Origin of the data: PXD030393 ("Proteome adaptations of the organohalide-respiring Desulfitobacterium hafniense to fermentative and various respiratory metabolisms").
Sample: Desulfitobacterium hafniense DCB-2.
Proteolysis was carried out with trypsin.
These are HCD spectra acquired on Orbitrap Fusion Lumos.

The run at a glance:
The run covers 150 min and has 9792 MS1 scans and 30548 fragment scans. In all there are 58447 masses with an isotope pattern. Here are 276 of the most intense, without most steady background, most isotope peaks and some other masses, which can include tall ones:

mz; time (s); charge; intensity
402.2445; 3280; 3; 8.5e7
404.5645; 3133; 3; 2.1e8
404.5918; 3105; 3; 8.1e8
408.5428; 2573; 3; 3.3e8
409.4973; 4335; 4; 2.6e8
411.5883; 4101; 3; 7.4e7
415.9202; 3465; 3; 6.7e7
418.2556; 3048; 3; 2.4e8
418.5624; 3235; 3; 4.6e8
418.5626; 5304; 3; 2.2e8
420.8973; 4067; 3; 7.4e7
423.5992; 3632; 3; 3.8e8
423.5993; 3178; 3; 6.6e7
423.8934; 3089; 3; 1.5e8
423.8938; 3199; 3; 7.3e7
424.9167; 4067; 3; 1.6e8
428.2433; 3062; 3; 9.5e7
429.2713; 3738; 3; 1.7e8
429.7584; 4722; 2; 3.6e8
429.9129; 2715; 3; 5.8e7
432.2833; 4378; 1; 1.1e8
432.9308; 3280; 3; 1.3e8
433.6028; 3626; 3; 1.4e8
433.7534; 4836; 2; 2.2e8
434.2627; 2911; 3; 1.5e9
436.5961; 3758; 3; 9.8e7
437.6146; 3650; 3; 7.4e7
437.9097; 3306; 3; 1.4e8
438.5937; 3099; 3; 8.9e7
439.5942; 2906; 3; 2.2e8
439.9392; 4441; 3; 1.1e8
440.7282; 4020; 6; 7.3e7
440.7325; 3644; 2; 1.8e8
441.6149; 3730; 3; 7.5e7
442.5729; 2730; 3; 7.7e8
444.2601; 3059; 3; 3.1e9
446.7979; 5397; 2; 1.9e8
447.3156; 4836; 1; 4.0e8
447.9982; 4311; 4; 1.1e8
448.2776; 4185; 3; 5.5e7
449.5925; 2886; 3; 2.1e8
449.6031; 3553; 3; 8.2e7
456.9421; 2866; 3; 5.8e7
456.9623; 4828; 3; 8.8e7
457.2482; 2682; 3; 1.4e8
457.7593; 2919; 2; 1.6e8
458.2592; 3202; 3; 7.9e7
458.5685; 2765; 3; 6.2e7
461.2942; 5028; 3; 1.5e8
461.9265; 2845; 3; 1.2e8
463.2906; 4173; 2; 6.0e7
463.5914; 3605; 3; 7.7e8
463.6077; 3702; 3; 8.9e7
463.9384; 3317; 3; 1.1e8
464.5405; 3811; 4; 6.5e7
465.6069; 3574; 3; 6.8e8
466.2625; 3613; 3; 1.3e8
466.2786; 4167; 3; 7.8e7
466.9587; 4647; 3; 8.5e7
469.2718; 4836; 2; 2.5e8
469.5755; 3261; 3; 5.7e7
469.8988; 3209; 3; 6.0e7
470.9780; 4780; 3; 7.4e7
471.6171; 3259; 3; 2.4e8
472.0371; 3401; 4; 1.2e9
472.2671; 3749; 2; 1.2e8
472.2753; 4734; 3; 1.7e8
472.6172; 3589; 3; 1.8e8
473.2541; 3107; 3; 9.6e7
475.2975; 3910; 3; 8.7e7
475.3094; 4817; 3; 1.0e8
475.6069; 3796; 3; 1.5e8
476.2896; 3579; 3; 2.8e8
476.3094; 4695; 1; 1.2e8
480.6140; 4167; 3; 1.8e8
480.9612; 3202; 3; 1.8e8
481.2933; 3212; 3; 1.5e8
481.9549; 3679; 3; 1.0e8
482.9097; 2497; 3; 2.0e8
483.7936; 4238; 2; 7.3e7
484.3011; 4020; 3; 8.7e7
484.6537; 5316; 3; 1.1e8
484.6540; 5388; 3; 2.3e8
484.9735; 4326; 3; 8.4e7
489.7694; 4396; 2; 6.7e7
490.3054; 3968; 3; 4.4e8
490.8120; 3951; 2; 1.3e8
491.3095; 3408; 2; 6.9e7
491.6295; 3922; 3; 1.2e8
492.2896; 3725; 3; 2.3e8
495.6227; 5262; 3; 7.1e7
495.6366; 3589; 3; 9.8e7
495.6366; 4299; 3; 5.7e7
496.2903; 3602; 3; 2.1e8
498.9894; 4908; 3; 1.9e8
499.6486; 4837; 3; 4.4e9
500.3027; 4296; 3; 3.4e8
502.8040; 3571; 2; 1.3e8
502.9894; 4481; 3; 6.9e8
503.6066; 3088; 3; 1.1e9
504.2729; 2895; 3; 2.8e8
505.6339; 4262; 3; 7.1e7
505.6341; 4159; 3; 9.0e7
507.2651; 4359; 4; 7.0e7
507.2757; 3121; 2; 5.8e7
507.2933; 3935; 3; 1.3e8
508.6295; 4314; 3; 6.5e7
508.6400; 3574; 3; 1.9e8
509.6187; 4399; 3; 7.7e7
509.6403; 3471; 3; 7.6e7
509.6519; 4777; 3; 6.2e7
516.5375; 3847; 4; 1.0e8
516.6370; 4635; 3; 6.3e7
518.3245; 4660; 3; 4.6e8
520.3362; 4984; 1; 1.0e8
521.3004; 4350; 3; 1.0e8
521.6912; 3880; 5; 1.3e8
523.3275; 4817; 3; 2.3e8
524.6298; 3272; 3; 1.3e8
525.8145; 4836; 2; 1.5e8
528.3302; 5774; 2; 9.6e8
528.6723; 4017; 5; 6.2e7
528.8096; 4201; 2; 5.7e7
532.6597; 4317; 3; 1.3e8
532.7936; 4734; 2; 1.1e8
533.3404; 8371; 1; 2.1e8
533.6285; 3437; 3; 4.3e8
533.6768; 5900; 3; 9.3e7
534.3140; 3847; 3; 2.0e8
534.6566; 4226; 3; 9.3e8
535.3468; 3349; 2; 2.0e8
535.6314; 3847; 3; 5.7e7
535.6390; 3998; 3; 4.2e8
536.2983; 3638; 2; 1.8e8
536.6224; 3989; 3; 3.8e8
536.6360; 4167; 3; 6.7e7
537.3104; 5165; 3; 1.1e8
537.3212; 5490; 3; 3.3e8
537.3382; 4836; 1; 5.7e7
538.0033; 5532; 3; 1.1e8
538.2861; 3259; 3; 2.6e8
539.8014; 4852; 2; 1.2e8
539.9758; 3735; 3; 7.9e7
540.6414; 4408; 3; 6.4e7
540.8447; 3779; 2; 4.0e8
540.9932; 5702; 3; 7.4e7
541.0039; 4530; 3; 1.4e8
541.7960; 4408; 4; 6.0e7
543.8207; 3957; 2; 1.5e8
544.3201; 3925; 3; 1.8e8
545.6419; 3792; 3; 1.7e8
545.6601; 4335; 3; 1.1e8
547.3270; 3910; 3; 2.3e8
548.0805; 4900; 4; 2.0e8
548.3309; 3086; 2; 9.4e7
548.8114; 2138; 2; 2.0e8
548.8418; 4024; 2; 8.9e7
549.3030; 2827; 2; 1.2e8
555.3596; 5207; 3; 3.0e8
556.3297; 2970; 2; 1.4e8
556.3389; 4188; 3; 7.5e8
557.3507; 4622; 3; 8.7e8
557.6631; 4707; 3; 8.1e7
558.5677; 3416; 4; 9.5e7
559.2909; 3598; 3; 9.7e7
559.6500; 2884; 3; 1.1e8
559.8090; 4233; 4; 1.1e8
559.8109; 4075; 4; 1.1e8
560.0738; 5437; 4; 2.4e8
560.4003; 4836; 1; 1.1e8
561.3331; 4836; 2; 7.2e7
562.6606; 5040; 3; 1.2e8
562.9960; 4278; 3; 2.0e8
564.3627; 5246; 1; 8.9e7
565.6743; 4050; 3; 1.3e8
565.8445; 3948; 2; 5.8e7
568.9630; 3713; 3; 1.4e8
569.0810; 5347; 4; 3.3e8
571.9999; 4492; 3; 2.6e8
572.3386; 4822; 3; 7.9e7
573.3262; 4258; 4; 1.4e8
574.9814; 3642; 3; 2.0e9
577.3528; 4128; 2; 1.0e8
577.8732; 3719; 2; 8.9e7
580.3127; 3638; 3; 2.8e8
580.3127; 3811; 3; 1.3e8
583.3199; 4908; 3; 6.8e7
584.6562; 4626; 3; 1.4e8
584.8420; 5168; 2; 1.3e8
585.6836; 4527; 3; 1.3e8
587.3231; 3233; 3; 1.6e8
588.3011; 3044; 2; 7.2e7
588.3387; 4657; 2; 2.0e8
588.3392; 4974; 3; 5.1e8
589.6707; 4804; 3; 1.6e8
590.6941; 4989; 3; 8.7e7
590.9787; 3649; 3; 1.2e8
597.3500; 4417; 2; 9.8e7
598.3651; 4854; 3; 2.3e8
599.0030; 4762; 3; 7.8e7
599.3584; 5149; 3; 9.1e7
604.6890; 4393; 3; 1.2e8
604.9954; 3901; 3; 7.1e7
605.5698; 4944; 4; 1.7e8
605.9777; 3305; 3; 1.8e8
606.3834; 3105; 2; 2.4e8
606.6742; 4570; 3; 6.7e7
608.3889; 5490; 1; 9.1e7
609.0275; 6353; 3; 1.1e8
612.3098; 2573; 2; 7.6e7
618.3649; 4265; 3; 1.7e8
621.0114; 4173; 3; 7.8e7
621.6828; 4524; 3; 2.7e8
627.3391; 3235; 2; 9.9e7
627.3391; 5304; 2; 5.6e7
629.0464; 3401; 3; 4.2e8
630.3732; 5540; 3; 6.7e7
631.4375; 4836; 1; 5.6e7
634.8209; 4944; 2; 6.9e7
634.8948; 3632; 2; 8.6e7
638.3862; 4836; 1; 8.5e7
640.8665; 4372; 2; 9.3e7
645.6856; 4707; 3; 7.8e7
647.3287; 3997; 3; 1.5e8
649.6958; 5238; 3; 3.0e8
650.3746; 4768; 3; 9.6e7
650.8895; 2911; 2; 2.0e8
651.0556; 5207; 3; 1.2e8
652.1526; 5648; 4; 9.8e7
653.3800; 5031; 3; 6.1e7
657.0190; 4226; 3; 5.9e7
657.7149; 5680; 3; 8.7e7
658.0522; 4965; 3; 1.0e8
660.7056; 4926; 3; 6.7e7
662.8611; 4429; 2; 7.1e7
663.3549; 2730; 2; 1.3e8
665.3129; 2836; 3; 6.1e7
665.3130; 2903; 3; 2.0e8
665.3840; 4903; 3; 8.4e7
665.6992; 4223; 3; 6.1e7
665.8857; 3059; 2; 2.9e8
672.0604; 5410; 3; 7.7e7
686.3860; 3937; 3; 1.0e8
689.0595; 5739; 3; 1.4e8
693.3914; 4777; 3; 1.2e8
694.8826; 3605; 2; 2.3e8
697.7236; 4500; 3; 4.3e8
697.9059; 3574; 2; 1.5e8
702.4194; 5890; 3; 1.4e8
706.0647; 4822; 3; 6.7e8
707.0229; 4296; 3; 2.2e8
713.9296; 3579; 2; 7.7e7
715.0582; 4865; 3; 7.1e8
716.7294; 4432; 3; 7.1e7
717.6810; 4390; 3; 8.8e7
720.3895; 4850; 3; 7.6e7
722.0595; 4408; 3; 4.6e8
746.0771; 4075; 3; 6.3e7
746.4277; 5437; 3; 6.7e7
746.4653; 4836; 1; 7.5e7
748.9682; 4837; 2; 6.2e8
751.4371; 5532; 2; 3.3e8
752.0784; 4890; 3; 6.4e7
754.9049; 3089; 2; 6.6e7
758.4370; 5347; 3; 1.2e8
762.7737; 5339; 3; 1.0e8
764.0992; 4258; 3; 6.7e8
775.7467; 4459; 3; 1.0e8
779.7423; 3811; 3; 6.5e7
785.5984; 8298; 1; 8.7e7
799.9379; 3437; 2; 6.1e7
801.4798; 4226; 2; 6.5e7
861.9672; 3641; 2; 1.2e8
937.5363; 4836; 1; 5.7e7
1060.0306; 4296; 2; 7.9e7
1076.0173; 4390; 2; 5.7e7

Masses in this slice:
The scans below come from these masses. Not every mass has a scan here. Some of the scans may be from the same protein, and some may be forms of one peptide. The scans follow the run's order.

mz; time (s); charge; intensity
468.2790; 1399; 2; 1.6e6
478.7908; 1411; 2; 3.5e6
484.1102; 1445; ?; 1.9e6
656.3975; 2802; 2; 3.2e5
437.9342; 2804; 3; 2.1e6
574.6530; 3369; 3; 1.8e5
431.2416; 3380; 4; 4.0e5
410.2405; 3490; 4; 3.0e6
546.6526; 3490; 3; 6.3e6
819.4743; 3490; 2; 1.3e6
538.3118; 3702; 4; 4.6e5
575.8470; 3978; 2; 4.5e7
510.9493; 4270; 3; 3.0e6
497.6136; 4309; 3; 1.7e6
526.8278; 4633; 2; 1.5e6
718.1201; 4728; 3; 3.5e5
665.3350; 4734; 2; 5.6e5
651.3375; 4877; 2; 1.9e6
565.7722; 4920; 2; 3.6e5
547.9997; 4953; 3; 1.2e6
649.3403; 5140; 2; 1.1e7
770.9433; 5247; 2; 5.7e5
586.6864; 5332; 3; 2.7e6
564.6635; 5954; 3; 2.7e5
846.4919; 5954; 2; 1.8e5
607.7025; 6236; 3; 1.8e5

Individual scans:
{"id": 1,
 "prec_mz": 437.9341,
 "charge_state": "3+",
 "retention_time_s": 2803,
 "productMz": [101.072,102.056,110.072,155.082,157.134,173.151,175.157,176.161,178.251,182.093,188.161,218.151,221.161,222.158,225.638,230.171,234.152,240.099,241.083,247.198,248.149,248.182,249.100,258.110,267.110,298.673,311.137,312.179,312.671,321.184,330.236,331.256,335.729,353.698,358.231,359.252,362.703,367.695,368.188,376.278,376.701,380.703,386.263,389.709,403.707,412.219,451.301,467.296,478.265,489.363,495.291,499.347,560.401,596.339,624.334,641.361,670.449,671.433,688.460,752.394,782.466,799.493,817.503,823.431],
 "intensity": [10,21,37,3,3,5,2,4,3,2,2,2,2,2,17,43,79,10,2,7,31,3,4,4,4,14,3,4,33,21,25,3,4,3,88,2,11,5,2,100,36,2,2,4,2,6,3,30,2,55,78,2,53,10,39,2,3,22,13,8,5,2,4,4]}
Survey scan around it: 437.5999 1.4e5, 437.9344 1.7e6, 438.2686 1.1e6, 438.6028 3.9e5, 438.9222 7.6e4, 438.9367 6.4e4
Putative peptide: (tmt)-QHEQAIK(tmt) (99%)
Source protein: Chromosome segregation ATPase-like protein (Dhaf_0670, B8FVU9)
Marked peaks: 101.07 (Imm-Q); 102.06 (Imm-E); 110.07 (Imm-H); 230.17 (intact tag); 240.10 (int EQ-H2O); 248.15 (b2 2+); 249.10 (int HE-H2O); 258.11 (int EQ); 267.11 (int HE); 312.67 (b3 2+); 330.24 (a1); 358.23 (b1); 359.25 (y1-NH3); 367.70 (b4-H2O 2+); 368.19 (b4-NH3 2+); 376.28 (y1); 376.70 (b4 2+); 403.71 (b5-NH3 2+); 412.22 (b5 2+); 467.30 (a2); 478.27 (b2-NH3); 489.36 (y2); 495.29 (b2); 560.40 (y3); 596.34 (a3); 624.33 (b3); 670.45 (y4-H2O); 671.43 (y4-NH3); 688.46 (y4); 752.39 (b4); 799.49 (y5-H2O); 817.50 (y5); 823.43 (b5)

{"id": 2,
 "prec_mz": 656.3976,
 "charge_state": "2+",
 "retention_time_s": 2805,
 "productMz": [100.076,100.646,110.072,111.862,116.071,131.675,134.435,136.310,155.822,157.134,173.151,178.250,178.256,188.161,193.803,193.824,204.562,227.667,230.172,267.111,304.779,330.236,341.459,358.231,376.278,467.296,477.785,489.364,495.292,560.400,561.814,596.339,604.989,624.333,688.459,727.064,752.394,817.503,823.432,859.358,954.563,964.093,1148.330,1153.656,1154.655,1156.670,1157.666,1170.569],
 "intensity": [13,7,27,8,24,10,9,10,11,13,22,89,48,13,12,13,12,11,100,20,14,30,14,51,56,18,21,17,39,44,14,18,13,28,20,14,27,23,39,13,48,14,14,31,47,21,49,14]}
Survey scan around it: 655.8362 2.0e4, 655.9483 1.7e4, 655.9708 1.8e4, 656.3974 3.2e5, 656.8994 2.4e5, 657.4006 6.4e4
Same neutral mass as scan 1, in a different charge state and at about the same time. Shared peaks include that scan's b3, b4, b5, y1, y2, y3, y4 and y5.
Putative peptide: (tmt)-QHEQAIK(tmt) (99%)
Source protein: Chromosome segregation ATPase-like protein (Dhaf_0670, B8FVU9)
Marked peaks: 110.07 (Imm-H); 230.17 (intact tag); 267.11 (int HE); 330.24 (a1); 358.23 (b1); 376.28 (y1); 467.30 (a2); 477.79 (y6 2+); 489.36 (y2); 495.29 (b2); 560.40 (y3); 596.34 (a3); 624.33 (b3); 688.46 (y4); 752.39 (b4); 817.50 (y5); 823.43 (b5); 954.56 (y6)

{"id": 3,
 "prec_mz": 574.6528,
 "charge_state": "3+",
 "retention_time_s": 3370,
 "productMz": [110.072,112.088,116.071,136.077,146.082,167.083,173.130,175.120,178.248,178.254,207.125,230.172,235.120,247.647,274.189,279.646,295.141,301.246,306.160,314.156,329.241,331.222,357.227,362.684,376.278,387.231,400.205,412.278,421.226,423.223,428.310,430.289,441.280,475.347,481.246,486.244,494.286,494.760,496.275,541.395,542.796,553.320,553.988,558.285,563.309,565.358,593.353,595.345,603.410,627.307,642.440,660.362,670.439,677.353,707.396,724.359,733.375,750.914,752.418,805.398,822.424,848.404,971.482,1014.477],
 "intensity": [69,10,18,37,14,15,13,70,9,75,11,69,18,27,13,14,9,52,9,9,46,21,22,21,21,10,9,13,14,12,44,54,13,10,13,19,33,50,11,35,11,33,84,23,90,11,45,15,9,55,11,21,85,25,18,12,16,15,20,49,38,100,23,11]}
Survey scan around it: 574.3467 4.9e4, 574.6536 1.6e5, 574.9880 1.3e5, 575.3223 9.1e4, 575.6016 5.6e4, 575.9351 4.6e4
Putative peptide: (tmt)-VVLEPM(ox)NPHERR (99%)
Source protein: RNA-binding protein KhpB (khpB, B8G0L4)
Marked peaks: 110.07 (Imm-H); 112.09 (Imm-R-NH3); 175.12 (y1); 230.17 (intact tag); 301.25 (a1); 329.24 (b1); 331.22 (y2); 428.31 (b2); 541.40 (b3); 553.32 (p-CH4SO 3+); 642.44 (a4); 670.44 (b4); 677.35 (y5-NH3)

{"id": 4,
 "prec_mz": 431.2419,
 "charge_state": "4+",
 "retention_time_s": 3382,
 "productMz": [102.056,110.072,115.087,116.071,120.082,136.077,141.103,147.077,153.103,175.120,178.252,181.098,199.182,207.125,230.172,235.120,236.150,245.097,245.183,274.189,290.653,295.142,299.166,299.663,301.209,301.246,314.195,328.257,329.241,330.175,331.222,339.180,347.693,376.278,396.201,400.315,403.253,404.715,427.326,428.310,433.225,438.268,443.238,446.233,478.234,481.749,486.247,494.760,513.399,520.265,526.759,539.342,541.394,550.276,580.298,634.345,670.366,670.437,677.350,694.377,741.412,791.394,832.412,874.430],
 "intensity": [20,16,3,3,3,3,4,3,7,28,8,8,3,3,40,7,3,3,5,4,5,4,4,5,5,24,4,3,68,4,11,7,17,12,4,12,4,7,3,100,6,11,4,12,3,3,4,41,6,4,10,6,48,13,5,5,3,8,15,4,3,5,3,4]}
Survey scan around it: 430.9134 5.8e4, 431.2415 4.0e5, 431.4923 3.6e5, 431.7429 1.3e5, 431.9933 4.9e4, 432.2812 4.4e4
The same neutral mass as scan 3, at another charge and at about the same time. The peaks in common include scan 3's b1, b2, b3, b4, y1 and y2.
Putative peptide: (tmt)-VVLEPM(ox)NPHERR (99%)
Source protein: RNA-binding protein KhpB (khpB, B8G0L4)
Marked peaks: 102.06 (Imm-E); 110.07 (Imm-H); 175.12 (y1); 207.13 (int PH-CO); 230.17 (intact tag); 235.12 (int PH); 245.10 (int PM(ox)); 290.65 (y4-NH3 2+); 299.17 (y4 2+); 301.25 (a1); 314.20 (y2-NH3); 329.24 (b1); 331.22 (y2); 339.18 (y5-NH3 2+); 347.69 (y5 2+); 396.20 (y6-NH3 2+); 400.32 (a2); 404.72 (y6 2+); 428.31 (b2); 443.24 (y3-NH3); 446.23 (y7-CH4SO 2+); 478.23 (y7 2+); 494.76 (y8-CH4SO 2+); 513.40 (a3); 520.27 (int PHER); 526.76 (y8 2+); 541.39 (b3); 580.30 (y4-NH3); 670.44 (b4); 677.35 (y5-NH3); 694.38 (y5); 791.39 (y6-NH3)

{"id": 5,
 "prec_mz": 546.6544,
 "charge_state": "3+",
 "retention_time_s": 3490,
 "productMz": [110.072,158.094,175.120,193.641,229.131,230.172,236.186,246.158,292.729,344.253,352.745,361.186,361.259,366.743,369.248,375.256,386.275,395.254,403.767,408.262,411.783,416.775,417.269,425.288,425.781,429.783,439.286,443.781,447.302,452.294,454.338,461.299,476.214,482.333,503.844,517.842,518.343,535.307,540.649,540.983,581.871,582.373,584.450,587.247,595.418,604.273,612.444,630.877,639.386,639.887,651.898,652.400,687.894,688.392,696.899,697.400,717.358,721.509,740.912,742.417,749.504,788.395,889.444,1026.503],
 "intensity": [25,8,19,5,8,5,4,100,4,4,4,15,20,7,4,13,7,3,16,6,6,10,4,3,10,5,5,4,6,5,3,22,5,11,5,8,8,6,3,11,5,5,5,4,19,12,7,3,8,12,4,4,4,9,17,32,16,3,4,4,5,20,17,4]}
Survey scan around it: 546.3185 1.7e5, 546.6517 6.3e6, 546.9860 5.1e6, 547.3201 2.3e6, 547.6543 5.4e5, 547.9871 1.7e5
Putative peptide: (tmt)-RIIHTALQDDAR (99%)
Source protein: RNA-binding protein KhpB (khpB, B8G0L4)
Marked peaks: 110.07 (Imm-H); 158.09 (y1-NH3); 175.12 (y1); 193.64 (b1 2+); 229.13 (y2-NH3); 230.17 (intact tag); 246.16 (y2); 361.19 (y3); 366.74 (b4-NH3 2+); 375.26 (b4 2+); 386.28 (b1); 416.78 (b5-H2O 2+); 417.27 (b5-NH3 2+); 425.78 (b5 2+); 452.29 (b6-H2O 2+); 461.30 (b6 2+); 476.21 (y4); 482.33 (b2-NH3); 517.84 (b7 2+); 518.34 (b7 2+ M+1); 540.65 (p-H2O 3+); 581.87 (b8 2+); 582.37 (b8 2+ M+1); 584.45 (a3); 587.25 (y5-NH3); 595.42 (b3-NH3); 604.27 (y5); 612.44 (b3); 630.88 (b9-NH3 2+); 639.39 (b9 2+); 639.89 (b9 2+ M+1); 687.89 (b10-H2O 2+); 688.39 (b10-NH3 2+); 696.90 (b10 2+); 717.36 (y6); 721.51 (a4); 749.50 (b4); 788.40 (y7); 889.44 (y8); 1026.50 (y9)

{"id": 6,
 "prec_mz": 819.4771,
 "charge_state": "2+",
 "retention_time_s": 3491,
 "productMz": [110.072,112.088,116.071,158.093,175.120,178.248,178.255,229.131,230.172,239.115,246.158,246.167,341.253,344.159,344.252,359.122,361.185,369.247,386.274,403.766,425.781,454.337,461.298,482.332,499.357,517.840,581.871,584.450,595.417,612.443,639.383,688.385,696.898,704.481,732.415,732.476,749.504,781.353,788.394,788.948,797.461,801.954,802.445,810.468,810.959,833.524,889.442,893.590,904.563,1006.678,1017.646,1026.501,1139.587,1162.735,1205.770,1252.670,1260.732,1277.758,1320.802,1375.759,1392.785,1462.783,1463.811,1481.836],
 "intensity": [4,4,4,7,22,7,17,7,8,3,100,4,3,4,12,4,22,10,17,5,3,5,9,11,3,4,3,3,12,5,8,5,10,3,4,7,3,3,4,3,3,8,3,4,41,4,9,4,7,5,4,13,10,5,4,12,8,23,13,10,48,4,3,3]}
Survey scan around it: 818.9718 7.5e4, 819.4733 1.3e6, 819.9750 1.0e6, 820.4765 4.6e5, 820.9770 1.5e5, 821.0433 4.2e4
Same neutral mass as scan 5, in a different charge state and at about the same time. Recurring here: that scan's b9 2+, b10 2+, y1, y2, y3, y7, y8 and y9.
Putative peptide: (tmt)-RIIHTALQDDAR (99%)
Source protein: RNA-binding protein KhpB (khpB, B8G0L4)
Marked peaks: 110.07 (Imm-H); 112.09 (Imm-R-NH3); 158.09 (y1-NH3); 175.12 (y1); 229.13 (y2-NH3); 230.17 (intact tag); 239.12 (int HT); 246.16 (y2); 344.16 (y3-NH3); 359.12 (int QDD); 361.19 (y3); 386.27 (b1); 461.30 (b6 2+); 482.33 (b2-NH3); 499.36 (b2); 517.84 (b7 2+); 581.87 (b8 2+); 584.45 (a3); 595.42 (b3-NH3); 612.44 (b3); 639.38 (b9 2+); 688.39 (b10-NH3 2+); 696.90 (b10 2+); 732.42 (b11 2+); 732.48 (b4-NH3); 749.50 (b4); 788.39 (y7); 810.47 (p-H2O 2+); 810.96 (p-NH3 2+); 833.52 (b5-NH3); 889.44 (y8); 904.56 (b6-NH3); 1017.65 (b7-NH3); 1026.50 (y9); 1139.59 (y10); 1162.74 (b8); 1252.67 (y11); 1260.73 (b9-NH3); 1277.76 (b9); 1375.76 (b10-NH3); 1392.79 (b10)

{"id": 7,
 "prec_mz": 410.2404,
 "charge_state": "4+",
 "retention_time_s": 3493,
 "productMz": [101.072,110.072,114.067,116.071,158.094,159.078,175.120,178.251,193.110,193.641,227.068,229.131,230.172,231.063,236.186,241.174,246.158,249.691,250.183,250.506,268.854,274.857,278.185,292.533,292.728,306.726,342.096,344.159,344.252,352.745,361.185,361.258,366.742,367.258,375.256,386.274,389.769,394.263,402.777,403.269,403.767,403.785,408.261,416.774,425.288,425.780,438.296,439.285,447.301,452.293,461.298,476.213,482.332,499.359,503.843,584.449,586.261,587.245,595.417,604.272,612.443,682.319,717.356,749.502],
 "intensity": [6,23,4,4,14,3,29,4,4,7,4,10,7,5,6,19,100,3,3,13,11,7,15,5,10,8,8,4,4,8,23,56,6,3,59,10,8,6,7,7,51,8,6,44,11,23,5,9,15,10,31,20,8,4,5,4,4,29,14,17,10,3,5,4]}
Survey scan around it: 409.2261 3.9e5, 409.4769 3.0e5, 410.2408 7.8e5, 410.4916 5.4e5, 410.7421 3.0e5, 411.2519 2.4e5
Same neutral mass as scan 6, in a different charge state and at about the same time. Recurring here: that scan's b1, b2, b3, b4, b6 2+, y1, y2 and y3.
Putative peptide: (tmt)-RIIHTALQDDAR (99%)
Source protein: RNA-binding protein KhpB (khpB, B8G0L4)
Marked peaks: 101.07 (Imm-Q); 110.07 (Imm-H); 158.09 (y1-NH3); 175.12 (y1); 193.64 (b1 2+); 229.13 (y2-NH3); 230.17 (intact tag); 231.06 (int DD); 241.17 (b2-H2O 2+); 246.16 (y2); 250.18 (b2 2+); 250.51 (b4 3+); 306.73 (b3 2+); 344.16 (y3-NH3); 361.19 (y3); 366.74 (b4-NH3 2+); 375.26 (b4 2+); 386.27 (b1); 416.77 (b5-H2O 2+); 425.78 (b5 2+); 452.29 (b6-H2O 2+); 461.30 (b6 2+); 476.21 (y4); 482.33 (b2-NH3); 499.36 (b2); 584.45 (a3); 586.26 (y5-H2O); 587.25 (y5-NH3); 595.42 (b3-NH3); 604.27 (y5); 612.44 (b3); 717.36 (y6); 749.50 (b4)

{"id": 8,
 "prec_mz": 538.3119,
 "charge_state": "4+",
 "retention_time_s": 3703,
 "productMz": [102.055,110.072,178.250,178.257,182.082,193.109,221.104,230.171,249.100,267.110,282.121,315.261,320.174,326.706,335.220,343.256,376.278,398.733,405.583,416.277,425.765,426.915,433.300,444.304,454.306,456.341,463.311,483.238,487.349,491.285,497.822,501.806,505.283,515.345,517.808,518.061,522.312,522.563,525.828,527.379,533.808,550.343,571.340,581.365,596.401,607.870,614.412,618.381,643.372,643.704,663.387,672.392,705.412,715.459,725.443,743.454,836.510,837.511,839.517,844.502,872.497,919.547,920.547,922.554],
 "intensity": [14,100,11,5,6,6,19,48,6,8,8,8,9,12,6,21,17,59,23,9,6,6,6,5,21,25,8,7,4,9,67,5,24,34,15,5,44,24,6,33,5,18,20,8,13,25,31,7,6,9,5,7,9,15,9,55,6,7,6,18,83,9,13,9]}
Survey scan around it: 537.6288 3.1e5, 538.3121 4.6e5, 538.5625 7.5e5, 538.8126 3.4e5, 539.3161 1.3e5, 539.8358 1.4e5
Putative peptide: (tmt)-LLASEEHM(ox)SK(tmt)SSK(tmt) (99%)
Source protein: Methyl-accepting chemotaxis sensory transducer (Dhaf_2177, B8FSK0)
Marked peaks: 102.06 (Imm-E); 110.07 (Imm-H); 230.17 (intact tag); 249.10 (int EH-H2O); 267.11 (int EH); 315.26 (a1); 343.26 (b1); 376.28 (y1); 426.92 (y7 3+); 454.31 (y4 2+); 456.34 (b2); 463.31 (y2); 497.82 (y5 2+); 505.28 (b7 2+); 522.31 (p-CH4SO 4+); 522.56 (p-CH4SO 4+ M+1); 527.38 (b3); 533.81 (p-H2O 4+); 550.34 (y3); 571.34 (y6 2+); 596.40 (b4-H2O); 614.41 (b4); 715.46 (a5); 725.44 (b5-H2O); 743.45 (b5); 844.50 (a6); 872.50 (b6)

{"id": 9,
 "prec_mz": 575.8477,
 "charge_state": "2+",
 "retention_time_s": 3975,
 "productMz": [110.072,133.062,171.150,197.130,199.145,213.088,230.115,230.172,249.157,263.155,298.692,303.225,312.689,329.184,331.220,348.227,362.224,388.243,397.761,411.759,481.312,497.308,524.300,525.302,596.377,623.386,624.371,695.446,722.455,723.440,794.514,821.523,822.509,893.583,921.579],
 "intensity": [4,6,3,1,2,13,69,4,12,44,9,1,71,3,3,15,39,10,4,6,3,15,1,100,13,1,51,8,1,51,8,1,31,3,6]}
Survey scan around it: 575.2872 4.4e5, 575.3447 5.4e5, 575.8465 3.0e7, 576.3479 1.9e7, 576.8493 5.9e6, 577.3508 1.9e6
Putative peptide: (tmt)-TGHVVVVPN (99%)
Source protein: Ferredoxin (Dhaf_3310, B8G2H8)
Marked peaks: 110.07 (Imm-H); 133.06 (y1); 171.15 (int VV-CO); 197.13 (int VP); 199.15 (int VV); 213.09 (y2-NH3); 230.12 (y2); 230.17 (intact tag); 303.23 (a1); 312.69 (b4 2+); 329.18 (y3); 331.22 (b1); 362.22 (b5 2+); 388.24 (b2); 411.76 (b6 2+); 497.31 (a3); 525.30 (b3); 596.38 (a4); 624.37 (b4); 695.45 (a5); 723.44 (b5); 794.51 (a6); 822.51 (b6); 893.58 (a7); 921.58 (b7)

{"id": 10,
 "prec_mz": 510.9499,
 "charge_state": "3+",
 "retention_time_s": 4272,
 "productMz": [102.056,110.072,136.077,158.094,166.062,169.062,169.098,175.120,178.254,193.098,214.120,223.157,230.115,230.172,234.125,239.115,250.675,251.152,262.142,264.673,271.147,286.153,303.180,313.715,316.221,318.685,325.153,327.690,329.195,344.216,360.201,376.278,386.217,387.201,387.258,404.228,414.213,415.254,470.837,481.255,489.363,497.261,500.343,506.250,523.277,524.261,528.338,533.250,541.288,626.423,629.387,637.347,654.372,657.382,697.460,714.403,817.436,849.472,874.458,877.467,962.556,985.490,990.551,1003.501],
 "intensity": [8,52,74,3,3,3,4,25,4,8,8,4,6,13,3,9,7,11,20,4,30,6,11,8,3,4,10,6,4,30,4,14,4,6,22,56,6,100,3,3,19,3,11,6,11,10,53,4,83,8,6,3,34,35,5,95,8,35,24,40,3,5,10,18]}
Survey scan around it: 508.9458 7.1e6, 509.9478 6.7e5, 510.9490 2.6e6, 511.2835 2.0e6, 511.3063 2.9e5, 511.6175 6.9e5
Putative peptide: (tmt)-NAIEGYLHTQR (99%)
Source protein: Chromosome segregation ATPase-like protein (Dhaf_0670, B8FVU9)
Marked peaks: 102.06 (Imm-E); 110.07 (Imm-H); 136.08 (Imm-Y); 158.09 (y1-NH3); 175.12 (y1); 223.16 (int LH-CO); 230.12 (int TQ); 230.17 (intact tag); 239.12 (int HT); 251.15 (int LH); 262.14 (y4-H2O 2+); 271.15 (y4 2+); 286.15 (y2-NH3); 303.18 (y2); 316.22 (a1); 318.69 (y5-H2O 2+); 327.69 (y5 2+); 344.22 (b1); 386.22 (y3-H2O); 387.20 (y3-NH3); 387.26 (a2); 404.23 (y3); 414.21 (int YLH); 415.25 (b2); 500.34 (a3); 523.28 (y4-H2O); 524.26 (y4-NH3); 528.34 (b3); 541.29 (y4); 629.39 (a4); 637.35 (y5-NH3); 654.37 (y5); 657.38 (b4); 714.40 (b5); 817.44 (y6); 849.47 (a6); 874.46 (y7); 877.47 (b6); 962.56 (a7); 985.49 (y8-H2O); 990.55 (b7); 1003.50 (y8)

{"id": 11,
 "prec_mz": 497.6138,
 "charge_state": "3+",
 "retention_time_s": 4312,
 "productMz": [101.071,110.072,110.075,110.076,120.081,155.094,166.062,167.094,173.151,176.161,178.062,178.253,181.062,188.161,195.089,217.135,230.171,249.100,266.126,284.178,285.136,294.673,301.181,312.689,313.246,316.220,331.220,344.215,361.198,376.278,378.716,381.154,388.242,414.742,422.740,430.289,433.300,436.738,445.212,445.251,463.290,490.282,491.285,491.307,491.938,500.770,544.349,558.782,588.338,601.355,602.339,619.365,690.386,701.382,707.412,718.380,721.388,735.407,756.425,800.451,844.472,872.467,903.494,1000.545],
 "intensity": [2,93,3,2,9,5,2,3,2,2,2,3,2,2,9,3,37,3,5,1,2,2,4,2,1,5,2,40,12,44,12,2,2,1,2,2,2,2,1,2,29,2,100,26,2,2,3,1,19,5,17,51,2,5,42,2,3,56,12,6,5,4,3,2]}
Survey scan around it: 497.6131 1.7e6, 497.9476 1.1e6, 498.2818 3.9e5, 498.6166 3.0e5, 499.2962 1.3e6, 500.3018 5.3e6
Putative peptide: (tmt)-NFPFHQDK(tmt) (99%)
Source protein: Chromosome segregation ATPase-like protein (Dhaf_0670, B8FVU9)
Marked peaks: 101.07 (Imm-Q); 110.07 (Imm-H); 120.08 (Imm-F); 230.17 (intact tag); 266.13 (int HQ); 285.14 (int FH); 301.18 (y3-H2O 2+); 316.22 (a1); 344.22 (b1); 376.28 (y1); 378.72 (y4 2+); 381.15 (int HQD); 436.74 (b5 2+); 463.29 (a2); 491.29 (b2); 491.31 (y2); 491.94 (p-NH3 3+); 500.77 (b6 2+); 588.34 (b3); 601.36 (y3-H2O); 602.34 (y3-NH3); 619.37 (y3); 707.41 (a4); 718.38 (b4-NH3); 735.41 (b4); 756.43 (y4); 844.47 (a5); 872.47 (b5); 903.49 (y5); 1000.55 (y6)

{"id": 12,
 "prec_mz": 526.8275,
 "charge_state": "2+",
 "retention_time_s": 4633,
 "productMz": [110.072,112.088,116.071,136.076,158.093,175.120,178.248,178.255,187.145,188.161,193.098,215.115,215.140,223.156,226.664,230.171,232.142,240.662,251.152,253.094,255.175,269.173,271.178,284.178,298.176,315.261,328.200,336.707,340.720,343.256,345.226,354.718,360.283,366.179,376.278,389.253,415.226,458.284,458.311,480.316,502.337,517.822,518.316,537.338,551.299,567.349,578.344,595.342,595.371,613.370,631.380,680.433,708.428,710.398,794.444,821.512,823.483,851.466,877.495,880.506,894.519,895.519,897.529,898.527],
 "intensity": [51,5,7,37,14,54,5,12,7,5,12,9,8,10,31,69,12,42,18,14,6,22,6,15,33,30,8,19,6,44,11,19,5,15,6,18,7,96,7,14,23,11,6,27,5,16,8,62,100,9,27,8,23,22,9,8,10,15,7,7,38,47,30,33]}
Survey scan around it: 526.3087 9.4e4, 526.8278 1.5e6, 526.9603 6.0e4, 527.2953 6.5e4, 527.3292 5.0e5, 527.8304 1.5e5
Putative peptide: (tmt)-IDHLLGR (99%)
Source protein: Chromosome segregation ATPase-like protein (Dhaf_0670, B8FVU9)
Marked peaks: 110.07 (Imm-H); 112.09 (Imm-R-NH3); 158.09 (y1-NH3); 175.12 (y1); 215.12 (y2-NH3); 223.16 (int HL-CO); 230.17 (intact tag); 232.14 (y2); 251.15 (int HL); 253.09 (int DH); 315.26 (a1); 328.20 (y3-NH3); 343.26 (b1); 345.23 (y3); 354.72 (b4 2+); 366.18 (int DHL); 458.28 (b2); 458.31 (y4); 517.82 (p-H2O 2+); 518.32 (p-NH3 2+); 567.35 (a3); 578.34 (y5-NH3); 595.34 (b3); 595.37 (y5); 680.43 (a4); 708.43 (b4); 710.40 (y6); 821.51 (b5)

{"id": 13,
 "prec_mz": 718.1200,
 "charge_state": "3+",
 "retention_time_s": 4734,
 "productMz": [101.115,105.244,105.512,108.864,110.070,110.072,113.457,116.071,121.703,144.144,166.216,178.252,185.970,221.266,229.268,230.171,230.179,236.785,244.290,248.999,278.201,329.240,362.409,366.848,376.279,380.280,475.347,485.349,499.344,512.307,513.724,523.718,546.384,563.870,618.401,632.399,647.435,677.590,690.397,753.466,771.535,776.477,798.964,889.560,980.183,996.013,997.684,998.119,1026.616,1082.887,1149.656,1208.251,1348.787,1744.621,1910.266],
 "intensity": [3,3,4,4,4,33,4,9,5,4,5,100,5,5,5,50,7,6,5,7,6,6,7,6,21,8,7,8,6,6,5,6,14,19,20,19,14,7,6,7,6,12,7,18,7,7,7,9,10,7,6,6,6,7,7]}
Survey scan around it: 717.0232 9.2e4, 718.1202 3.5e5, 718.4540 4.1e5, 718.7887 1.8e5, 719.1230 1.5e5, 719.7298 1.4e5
Putative peptide: (tmt)-VTK(tmt)PIEHLETAVK(tmt) (99%)
Source protein: histidine kinase (Dhaf_0286, B8G0T5)
Marked peaks: 110.07 (Imm-H); 230.17 (intact tag); 329.24 (b1); 376.28 (y1); 475.35 (y2); 499.34 (b5 2+); 546.38 (y3); 563.87 (b6 2+); 632.40 (b7 2+); 647.44 (y4); 753.47 (b9 2+); 776.48 (y5); 889.56 (y6); 997.68 (b5); 1026.62 (y7); 1348.79 (y10-NH3)

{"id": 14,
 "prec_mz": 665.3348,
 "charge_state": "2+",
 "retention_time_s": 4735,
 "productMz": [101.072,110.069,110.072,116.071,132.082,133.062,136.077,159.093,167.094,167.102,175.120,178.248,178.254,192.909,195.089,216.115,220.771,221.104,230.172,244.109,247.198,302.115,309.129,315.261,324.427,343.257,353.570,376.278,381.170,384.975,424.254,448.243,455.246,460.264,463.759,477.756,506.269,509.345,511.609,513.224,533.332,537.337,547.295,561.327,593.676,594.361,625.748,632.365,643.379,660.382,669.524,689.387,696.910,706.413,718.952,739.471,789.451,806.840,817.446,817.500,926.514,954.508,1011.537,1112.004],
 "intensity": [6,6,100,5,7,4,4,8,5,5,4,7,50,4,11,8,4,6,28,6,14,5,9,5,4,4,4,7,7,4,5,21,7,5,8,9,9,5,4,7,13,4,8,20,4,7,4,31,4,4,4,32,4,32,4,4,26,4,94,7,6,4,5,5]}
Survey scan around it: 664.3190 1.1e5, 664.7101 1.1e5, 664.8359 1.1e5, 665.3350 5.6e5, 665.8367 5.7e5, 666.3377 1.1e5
Putative peptide: (tmt)-W(diox)LAGQHGWN (90%)
Source protein: Putative formate dehydrogenase formation protein FdhE (Dhaf_4268, B8FUK3)
Marked peaks: 101.07 (Imm-Q); 110.07 (Imm-H); 133.06 (y1); 159.09 (Imm-W); 167.09 (int HG-CO); 195.09 (int HG); 216.12 (int GW-CO); 230.17 (intact tag); 244.11 (int GW); 302.12 (y2-NH3); 381.17 (int HGW); 448.24 (b1); 477.76 (b6 2+); 506.27 (b7 2+); 513.22 (y4); 533.33 (a2); 561.33 (b2); 632.37 (b3); 689.39 (b4); 789.45 (a5); 817.45 (b5); 926.51 (a6); 954.51 (b6); 1011.54 (b7)

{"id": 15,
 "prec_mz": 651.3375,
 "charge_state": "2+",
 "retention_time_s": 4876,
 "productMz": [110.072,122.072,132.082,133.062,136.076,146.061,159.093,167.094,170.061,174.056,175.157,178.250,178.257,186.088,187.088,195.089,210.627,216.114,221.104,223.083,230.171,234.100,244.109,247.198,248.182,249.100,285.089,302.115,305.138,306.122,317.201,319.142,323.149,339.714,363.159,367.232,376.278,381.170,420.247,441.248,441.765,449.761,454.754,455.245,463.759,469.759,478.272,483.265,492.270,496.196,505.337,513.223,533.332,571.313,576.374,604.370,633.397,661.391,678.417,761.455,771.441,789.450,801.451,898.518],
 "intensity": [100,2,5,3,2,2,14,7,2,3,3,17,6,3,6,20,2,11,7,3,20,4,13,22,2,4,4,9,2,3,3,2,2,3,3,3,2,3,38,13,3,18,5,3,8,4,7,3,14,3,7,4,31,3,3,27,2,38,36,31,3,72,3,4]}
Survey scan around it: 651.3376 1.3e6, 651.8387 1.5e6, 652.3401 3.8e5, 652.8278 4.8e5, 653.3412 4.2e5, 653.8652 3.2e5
Relative to scan 14, this peptide measures about 27.99 Da lighter. Recurring here: that scan's y1 and y4. Moved by the same mass: that scan's b1 to 420.25, b2 to 533.33, b3 to 604.37, b4 to 661.39, b5 to 789.45.
Putative peptide: (tmt)-W(kyn)LAGQHGWN (90%)
Source protein: Putative formate dehydrogenase formation protein FdhE (Dhaf_4268, B8FUK3)
Marked peaks: 110.07 (Imm-H); 133.06 (y1); 159.09 (Imm-W); 167.09 (int HG-CO); 186.09 (int GQ); 195.09 (int HG); 216.11 (int GW-CO); 230.17 (intact tag); 244.11 (int GW); 302.12 (y2-NH3); 319.14 (y2); 323.15 (int GQH); 381.17 (int HGW); 420.25 (b1); 454.75 (b6-H2O 2+); 455.25 (b6-NH3 2+); 463.76 (b6 2+); 483.27 (b7-H2O 2+); 492.27 (b7 2+); 496.20 (y4-NH3); 505.34 (a2); 513.22 (y4); 533.33 (b2); 576.37 (a3); 604.37 (b3); 633.40 (a4); 661.39 (b4); 761.46 (a5); 771.44 (b5-H2O); 789.45 (b5)

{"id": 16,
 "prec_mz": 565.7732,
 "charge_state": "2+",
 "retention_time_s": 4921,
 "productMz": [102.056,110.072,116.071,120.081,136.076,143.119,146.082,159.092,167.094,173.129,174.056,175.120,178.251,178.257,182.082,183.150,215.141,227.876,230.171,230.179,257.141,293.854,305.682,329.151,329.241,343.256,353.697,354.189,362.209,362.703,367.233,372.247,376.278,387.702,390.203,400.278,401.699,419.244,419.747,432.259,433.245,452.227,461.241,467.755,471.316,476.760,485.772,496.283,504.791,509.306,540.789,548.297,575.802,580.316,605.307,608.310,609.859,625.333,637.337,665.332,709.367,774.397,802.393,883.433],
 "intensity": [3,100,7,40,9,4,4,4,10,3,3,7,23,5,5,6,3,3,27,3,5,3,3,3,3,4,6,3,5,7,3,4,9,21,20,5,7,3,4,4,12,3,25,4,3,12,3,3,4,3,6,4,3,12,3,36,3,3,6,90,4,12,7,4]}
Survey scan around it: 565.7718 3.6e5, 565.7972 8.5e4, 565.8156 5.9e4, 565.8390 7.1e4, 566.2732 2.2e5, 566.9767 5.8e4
Putative peptide: (tmt)-C(cam)AFGHFY (95%)
Source protein: Methyl-accepting chemotaxis sensory transducer (Dhaf_2177, B8FSK0)
Marked peaks: 110.07 (Imm-H); 120.08 (Imm-F); 136.08 (Imm-Y); 182.08 (y1); 230.17 (intact tag); 329.15 (y2); 362.21 (a1); 390.20 (b1); 401.70 (b5 2+); 433.25 (a2); 461.24 (b2); 580.32 (a3); 608.31 (b3); 637.34 (a4); 665.33 (b4); 774.40 (a5); 802.39 (b5)

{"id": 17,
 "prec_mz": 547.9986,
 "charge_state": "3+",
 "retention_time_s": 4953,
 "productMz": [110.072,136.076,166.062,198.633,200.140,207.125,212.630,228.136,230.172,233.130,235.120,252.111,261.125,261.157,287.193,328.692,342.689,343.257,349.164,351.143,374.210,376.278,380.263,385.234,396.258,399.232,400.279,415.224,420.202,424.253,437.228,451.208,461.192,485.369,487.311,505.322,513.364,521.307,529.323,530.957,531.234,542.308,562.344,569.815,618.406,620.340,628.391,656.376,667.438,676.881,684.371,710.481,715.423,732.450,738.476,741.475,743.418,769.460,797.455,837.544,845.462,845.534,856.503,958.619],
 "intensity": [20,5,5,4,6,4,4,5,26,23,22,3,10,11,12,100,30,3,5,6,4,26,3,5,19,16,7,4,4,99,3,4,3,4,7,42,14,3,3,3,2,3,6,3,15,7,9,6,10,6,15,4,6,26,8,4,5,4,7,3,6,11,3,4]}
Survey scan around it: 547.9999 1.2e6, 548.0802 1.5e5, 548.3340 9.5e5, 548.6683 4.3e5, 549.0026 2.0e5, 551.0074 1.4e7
Putative peptide: (tmt)-GHPYLLNIEK(tmt) (99%)
Source protein: Radical SAM domain protein (Dhaf_0109, B8FZ95)
Marked peaks: 110.07 (Imm-H); 136.08 (Imm-Y); 200.14 (int LN-CO); 207.13 (int HP-CO); 212.63 (b2 2+); 228.14 (int LN); 230.17 (intact tag); 233.13 (int PY-CO); 235.12 (int HP); 261.13 (int PY); 261.16 (b3 2+); 287.19 (b1); 342.69 (b4 2+); 374.21 (int PYL); 376.28 (y1); 396.26 (a2); 399.23 (b5 2+); 424.25 (b2); 487.31 (y2-H2O); 505.32 (y2); 521.31 (b3); 618.41 (y3); 656.38 (a4); 684.37 (b4); 715.42 (y4-NH3); 732.45 (y4); 769.46 (a5); 797.46 (b5); 845.53 (y5); 958.62 (y6)

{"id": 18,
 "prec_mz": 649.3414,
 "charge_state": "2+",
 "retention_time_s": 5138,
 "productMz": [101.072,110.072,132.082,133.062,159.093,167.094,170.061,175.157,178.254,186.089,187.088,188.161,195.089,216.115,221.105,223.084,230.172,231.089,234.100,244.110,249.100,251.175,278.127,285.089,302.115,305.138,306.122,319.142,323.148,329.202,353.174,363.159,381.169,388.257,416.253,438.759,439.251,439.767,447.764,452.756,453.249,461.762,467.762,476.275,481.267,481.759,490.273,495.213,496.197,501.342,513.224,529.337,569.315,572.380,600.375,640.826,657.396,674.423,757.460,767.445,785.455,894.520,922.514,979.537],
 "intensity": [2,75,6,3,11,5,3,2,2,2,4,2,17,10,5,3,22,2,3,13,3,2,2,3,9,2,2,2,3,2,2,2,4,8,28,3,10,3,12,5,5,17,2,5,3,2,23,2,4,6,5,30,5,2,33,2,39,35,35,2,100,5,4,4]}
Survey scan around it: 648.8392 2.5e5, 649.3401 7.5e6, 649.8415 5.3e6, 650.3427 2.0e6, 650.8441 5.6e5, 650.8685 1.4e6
Against scan 15, this peptide measures about 3.99 Da lighter. The peaks in common include that scan's y1, y2 and y4. Shifted by that mass: that scan's b1 to 416.25, b2 to 529.34, b3 to 600.38, b4 to 657.40, b5 to 785.46.
Putative peptide: (tmt)-WLAGQHGWN (99%)
Source protein: Putative formate dehydrogenase formation protein FdhE (Dhaf_4268, B8FUK3)
Marked peaks: 101.07 (Imm-Q); 110.07 (Imm-H); 133.06 (y1); 159.09 (Imm-W); 167.09 (int HG-CO); 186.09 (int GQ); 195.09 (int HG); 216.12 (int GW-CO); 230.17 (intact tag); 244.11 (int GW); 302.12 (y2-NH3); 319.14 (y2); 323.15 (int GQH); 381.17 (int HGW); 388.26 (a1); 416.25 (b1); 452.76 (b6-H2O 2+); 453.25 (b6-NH3 2+); 461.76 (b6 2+); 481.27 (b7-H2O 2+); 481.76 (b7-NH3 2+); 490.27 (b7 2+); 495.21 (y4-H2O); 496.20 (y4-NH3); 501.34 (a2); 513.22 (y4); 529.34 (b2); 572.38 (a3); 600.38 (b3); 640.83 (p-NH3 2+); 657.40 (b4); 757.46 (a5); 767.45 (b5-H2O); 785.46 (b5); 894.52 (a6); 922.51 (b6); 979.54 (b7)

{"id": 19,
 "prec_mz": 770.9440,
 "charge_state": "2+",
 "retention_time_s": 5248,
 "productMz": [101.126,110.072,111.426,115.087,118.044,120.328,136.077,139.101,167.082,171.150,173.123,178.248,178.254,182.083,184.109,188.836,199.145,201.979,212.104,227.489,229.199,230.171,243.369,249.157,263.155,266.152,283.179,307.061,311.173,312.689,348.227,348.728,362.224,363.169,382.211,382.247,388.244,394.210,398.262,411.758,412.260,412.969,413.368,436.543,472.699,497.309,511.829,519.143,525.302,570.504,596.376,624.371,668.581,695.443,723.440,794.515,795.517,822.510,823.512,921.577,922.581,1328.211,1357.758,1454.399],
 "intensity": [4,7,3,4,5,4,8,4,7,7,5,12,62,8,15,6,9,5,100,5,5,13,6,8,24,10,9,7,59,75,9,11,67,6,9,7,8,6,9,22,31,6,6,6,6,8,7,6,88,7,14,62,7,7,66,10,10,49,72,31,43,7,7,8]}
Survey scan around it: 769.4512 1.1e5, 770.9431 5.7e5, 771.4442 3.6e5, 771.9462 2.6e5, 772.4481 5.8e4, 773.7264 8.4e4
Compared with scan 9, the neutral mass is about 390.19 Da heavier. Shared peaks include that scan's b2, b3, b4, b5, b6, b6 2+ and b7.
Putative peptide: (tmt)-TGHVVVVPNVAGY (99%)
Source protein: Ferredoxin (Dhaf_3310, B8G2H8)
Marked peaks: 110.07 (Imm-H); 136.08 (Imm-Y); 182.08 (y1); 230.17 (intact tag); 311.17 (int VPN); 382.21 (int PNVA); 388.24 (b2); 411.76 (b6 2+); 497.31 (a3); 525.30 (b3); 596.38 (a4); 624.37 (b4); 695.44 (a5); 723.44 (b5); 794.52 (a6); 795.52 (a6 M+1); 822.51 (b6); 921.58 (b7)

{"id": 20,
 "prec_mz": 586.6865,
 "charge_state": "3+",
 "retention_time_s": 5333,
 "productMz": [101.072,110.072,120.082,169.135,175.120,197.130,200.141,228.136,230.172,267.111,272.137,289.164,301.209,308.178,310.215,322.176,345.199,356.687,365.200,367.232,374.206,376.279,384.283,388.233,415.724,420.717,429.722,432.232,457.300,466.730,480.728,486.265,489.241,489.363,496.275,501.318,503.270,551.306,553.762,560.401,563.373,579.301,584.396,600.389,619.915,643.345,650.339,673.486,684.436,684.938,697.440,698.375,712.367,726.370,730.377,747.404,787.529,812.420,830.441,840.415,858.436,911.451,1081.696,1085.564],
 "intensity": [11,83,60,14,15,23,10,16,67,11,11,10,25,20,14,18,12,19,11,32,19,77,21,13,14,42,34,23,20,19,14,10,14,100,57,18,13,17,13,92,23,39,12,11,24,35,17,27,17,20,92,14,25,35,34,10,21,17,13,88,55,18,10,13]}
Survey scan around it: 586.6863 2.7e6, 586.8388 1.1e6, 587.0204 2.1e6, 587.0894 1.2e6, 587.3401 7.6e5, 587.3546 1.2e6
Putative peptide: (tmt)-HEFSQLNLALK(tmt) (99%)
Source protein: Chromosome segregation ATPase-like protein (Dhaf_0670, B8FVU9)
Marked peaks: 101.07 (Imm-Q); 110.07 (Imm-H); 120.08 (Imm-F); 200.14 (int LN-CO); 228.14 (int LN); 230.17 (intact tag); 322.18 (b3 2+); 356.69 (b4-H2O 2+); 367.23 (b1); 376.28 (y1); 420.72 (b5-H2O 2+); 429.72 (b5 2+); 486.27 (b6 2+); 489.36 (y2); 496.28 (b2); 560.40 (y3); 643.35 (b3); 673.49 (y4); 712.37 (b4-H2O); 730.38 (b4); 787.53 (y5); 830.44 (a5); 858.44 (b5); 1085.56 (b7)

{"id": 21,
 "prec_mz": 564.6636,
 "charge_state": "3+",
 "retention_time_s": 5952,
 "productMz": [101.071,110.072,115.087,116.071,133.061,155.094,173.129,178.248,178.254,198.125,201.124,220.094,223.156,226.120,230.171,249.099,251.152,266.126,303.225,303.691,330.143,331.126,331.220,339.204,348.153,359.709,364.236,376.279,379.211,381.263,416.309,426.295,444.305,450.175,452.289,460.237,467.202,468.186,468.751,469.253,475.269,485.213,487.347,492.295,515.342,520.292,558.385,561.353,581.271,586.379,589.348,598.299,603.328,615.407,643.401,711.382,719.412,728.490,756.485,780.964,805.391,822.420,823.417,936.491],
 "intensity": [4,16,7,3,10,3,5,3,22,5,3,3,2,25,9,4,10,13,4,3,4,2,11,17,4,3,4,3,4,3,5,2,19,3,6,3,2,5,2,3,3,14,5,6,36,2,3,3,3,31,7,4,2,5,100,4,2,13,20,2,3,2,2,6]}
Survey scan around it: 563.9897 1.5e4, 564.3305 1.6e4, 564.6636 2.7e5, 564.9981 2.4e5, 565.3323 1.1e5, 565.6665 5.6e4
Putative peptide: (tmt)-TLAAGLPQILHQSN (99%)
Source protein: Ferredoxin (Dhaf_3310, B8G2H8)
Marked peaks: 101.07 (Imm-Q); 110.07 (Imm-H); 133.06 (y1); 198.13 (int PQ-CO); 220.09 (y2); 223.16 (int LH-CO); 226.12 (int PQ); 230.17 (intact tag); 251.15 (int LH); 266.13 (int HQ); 303.23 (a1); 330.14 (y3-H2O); 331.13 (y3-NH3); 331.22 (b1); 339.20 (int LPQ); 348.15 (y3); 364.24 (int ILH); 379.21 (int LHQ); 416.31 (a2); 426.30 (b2-H2O); 444.31 (b2); 452.29 (int LPQI); 460.24 (y8-NH3 2+); 467.20 (y4-H2O); 468.19 (y4-NH3); 468.75 (y8 2+); 469.25 (y8 2+ M+1); 485.21 (y4); 487.35 (a3); 492.30 (int QILH); 515.34 (b3); 558.39 (a4); 581.27 (y5-NH3); 586.38 (b4); 589.35 (int PQILH); 598.30 (y5); 615.41 (a5); 643.40 (b5); 711.38 (y6); 728.49 (a6); 756.49 (b6); 822.42 (y7-NH3); 823.42 (y7-NH3 M+1); 936.49 (y8)

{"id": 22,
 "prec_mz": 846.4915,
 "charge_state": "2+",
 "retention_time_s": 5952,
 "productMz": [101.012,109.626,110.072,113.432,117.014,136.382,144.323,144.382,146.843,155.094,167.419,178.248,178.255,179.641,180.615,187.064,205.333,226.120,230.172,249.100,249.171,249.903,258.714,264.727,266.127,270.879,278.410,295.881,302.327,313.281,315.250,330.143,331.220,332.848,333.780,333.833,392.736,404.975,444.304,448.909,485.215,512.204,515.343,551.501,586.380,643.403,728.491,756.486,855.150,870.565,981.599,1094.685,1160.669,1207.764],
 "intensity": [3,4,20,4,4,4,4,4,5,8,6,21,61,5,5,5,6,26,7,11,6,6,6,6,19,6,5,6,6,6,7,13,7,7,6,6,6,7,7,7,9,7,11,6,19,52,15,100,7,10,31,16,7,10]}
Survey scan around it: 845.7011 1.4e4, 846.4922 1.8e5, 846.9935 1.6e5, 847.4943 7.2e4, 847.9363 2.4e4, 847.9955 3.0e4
Same neutral mass as scan 21, in a different charge state and at about the same time. The peaks in common include scan 21's b1, b2, b3, b4, b5, b6 and y4.
Putative peptide: (tmt)-TLAAGLPQILHQSN (99%)
Source protein: Ferredoxin (Dhaf_3310, B8G2H8)
Marked peaks: 110.07 (Imm-H); 226.12 (int PQ); 230.17 (intact tag); 266.13 (int HQ); 330.14 (y3-H2O); 331.22 (b1); 444.30 (b2); 485.22 (y4); 515.34 (b3); 586.38 (b4); 643.40 (b5); 728.49 (a6); 756.49 (b6); 981.60 (b8); 1094.69 (b9); 1207.76 (b10)

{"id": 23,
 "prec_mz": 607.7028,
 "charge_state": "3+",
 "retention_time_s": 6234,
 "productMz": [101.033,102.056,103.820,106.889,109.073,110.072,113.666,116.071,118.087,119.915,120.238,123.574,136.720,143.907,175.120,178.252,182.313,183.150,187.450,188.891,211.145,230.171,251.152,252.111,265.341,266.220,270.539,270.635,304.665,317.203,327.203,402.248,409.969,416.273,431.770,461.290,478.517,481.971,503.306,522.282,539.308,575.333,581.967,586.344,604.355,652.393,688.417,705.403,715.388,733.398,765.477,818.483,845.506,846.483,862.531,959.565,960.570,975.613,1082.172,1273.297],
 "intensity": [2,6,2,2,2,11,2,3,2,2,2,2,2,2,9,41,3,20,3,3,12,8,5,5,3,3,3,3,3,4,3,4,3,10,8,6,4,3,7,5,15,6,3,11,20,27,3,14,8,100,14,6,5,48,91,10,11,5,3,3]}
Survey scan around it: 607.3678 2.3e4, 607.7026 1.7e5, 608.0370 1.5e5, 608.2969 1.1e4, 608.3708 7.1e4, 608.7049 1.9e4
Putative peptide: (tmt)-SVSTELLPILHNIR (99%)
Source protein: Radical SAM domain protein (Dhaf_0109, B8FZ95)
Marked peaks: 102.06 (Imm-E); 110.07 (Imm-H); 175.12 (y1); 183.15 (int LP-CO); 211.15 (int LP); 230.17 (intact tag); 251.15 (int LH); 252.11 (int HN); 317.20 (b1); 402.25 (y3); 416.27 (b2); 431.77 (y7 2+); 461.29 (int PILH); 503.31 (b3); 522.28 (y4-NH3); 539.31 (y4); 575.33 (int PILHN); 586.34 (b4-H2O); 604.36 (b4); 652.39 (y5); 688.42 (int PILHNI); 705.40 (a5); 715.39 (b5-H2O); 733.40 (b5); 765.48 (y6); 818.48 (a6); 845.51 (y7-NH3); 846.48 (b6); 862.53 (y7); 959.57 (b7); 960.57 (b7 M+1); 975.61 (y8)

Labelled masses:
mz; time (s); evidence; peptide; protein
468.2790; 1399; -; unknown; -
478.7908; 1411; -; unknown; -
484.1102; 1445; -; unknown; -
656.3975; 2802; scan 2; (tmt)-QHEQAIK(tmt); Chromosome segregation ATPase-like protein (B8FVU9)
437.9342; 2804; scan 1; (tmt)-QHEQAIK(tmt); Chromosome segregation ATPase-like protein (B8FVU9)
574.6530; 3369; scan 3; (tmt)-VVLEPM(ox)NPHERR; khpB
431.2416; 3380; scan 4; (tmt)-VVLEPM(ox)NPHERR; khpB
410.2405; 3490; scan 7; (tmt)-RIIHTALQDDAR; khpB
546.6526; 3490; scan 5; (tmt)-RIIHTALQDDAR; khpB
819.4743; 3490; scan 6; (tmt)-RIIHTALQDDAR; khpB
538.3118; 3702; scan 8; (tmt)-LLASEEHM(ox)SK(tmt)SSK(tmt); Methyl-accepting chemotaxis sensory transducer (B8FSK0)
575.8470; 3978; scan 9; (tmt)-TGHVVVVPN; Ferredoxin (B8G2H8)
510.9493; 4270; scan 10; (tmt)-NAIEGYLHTQR; Chromosome segregation ATPase-like protein (B8FVU9)
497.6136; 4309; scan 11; (tmt)-NFPFHQDK(tmt); Chromosome segregation ATPase-like protein (B8FVU9)
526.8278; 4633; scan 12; (tmt)-IDHLLGR; Chromosome segregation ATPase-like protein (B8FVU9)
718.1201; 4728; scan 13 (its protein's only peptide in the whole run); (tmt)-VTK(tmt)PIEHLETAVK(tmt); histidine kinase (B8G0T5) (rests on one peptide)
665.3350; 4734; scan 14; (tmt)-W(diox)LAGQHGWN; Putative formate dehydrogenase formation protein FdhE (B8FUK3)
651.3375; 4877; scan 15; (tmt)-W(kyn)LAGQHGWN; Putative formate dehydrogenase formation protein FdhE (B8FUK3)
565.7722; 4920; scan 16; (tmt)-C(cam)AFGHFY; Methyl-accepting chemotaxis sensory transducer (B8FSK0)
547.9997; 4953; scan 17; (tmt)-GHPYLLNIEK(tmt); Radical SAM domain protein (B8FZ95)
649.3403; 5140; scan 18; (tmt)-WLAGQHGWN; Putative formate dehydrogenase formation protein FdhE (B8FUK3)
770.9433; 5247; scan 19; (tmt)-TGHVVVVPNVAGY; Ferredoxin (B8G2H8)
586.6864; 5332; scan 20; (tmt)-HEFSQLNLALK(tmt); Chromosome segregation ATPase-like protein (B8FVU9)
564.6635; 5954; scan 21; (tmt)-TLAAGLPQILHQSN; Ferredoxin (B8G2H8)
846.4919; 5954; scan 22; (tmt)-TLAAGLPQILHQSN; Ferredoxin (B8G2H8)
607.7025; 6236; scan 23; (tmt)-SVSTELLPILHNIR; Radical SAM domain protein (B8FZ95)

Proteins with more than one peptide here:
- Scans 1, 2, 10, 11, 12 and 20: 5 peptides of Chromosome segregation ATPase-like protein (Dhaf_0670, B8FVU9). These scans cover residues 250-256, 509-519, 583-589 and 895-913 of its 1159 residues.
- Scans 3, 4, 5, 6 and 7: 2 peptides of RNA-binding protein KhpB (khpB, B8G0L4). These scans cover residues 165-187 of its 212 residues.
- Scans 8 and 16: 2 peptides of Methyl-accepting chemotaxis sensory transducer (Dhaf_2177, B8FSK0). These scans cover residues 48-60 and 402-408 of its 493 residues.
- Scans 9, 19, 21 and 22: 3 peptides of Ferredoxin (Dhaf_3310, B8G2H8). These scans cover residues 150-163 and 321-333 of its 608 residues.
- Scans 17 and 23: 2 peptides of Radical SAM domain protein (Dhaf_0109, B8FZ95). These scans cover residues 16-25 and 30-43 of its 465 residues.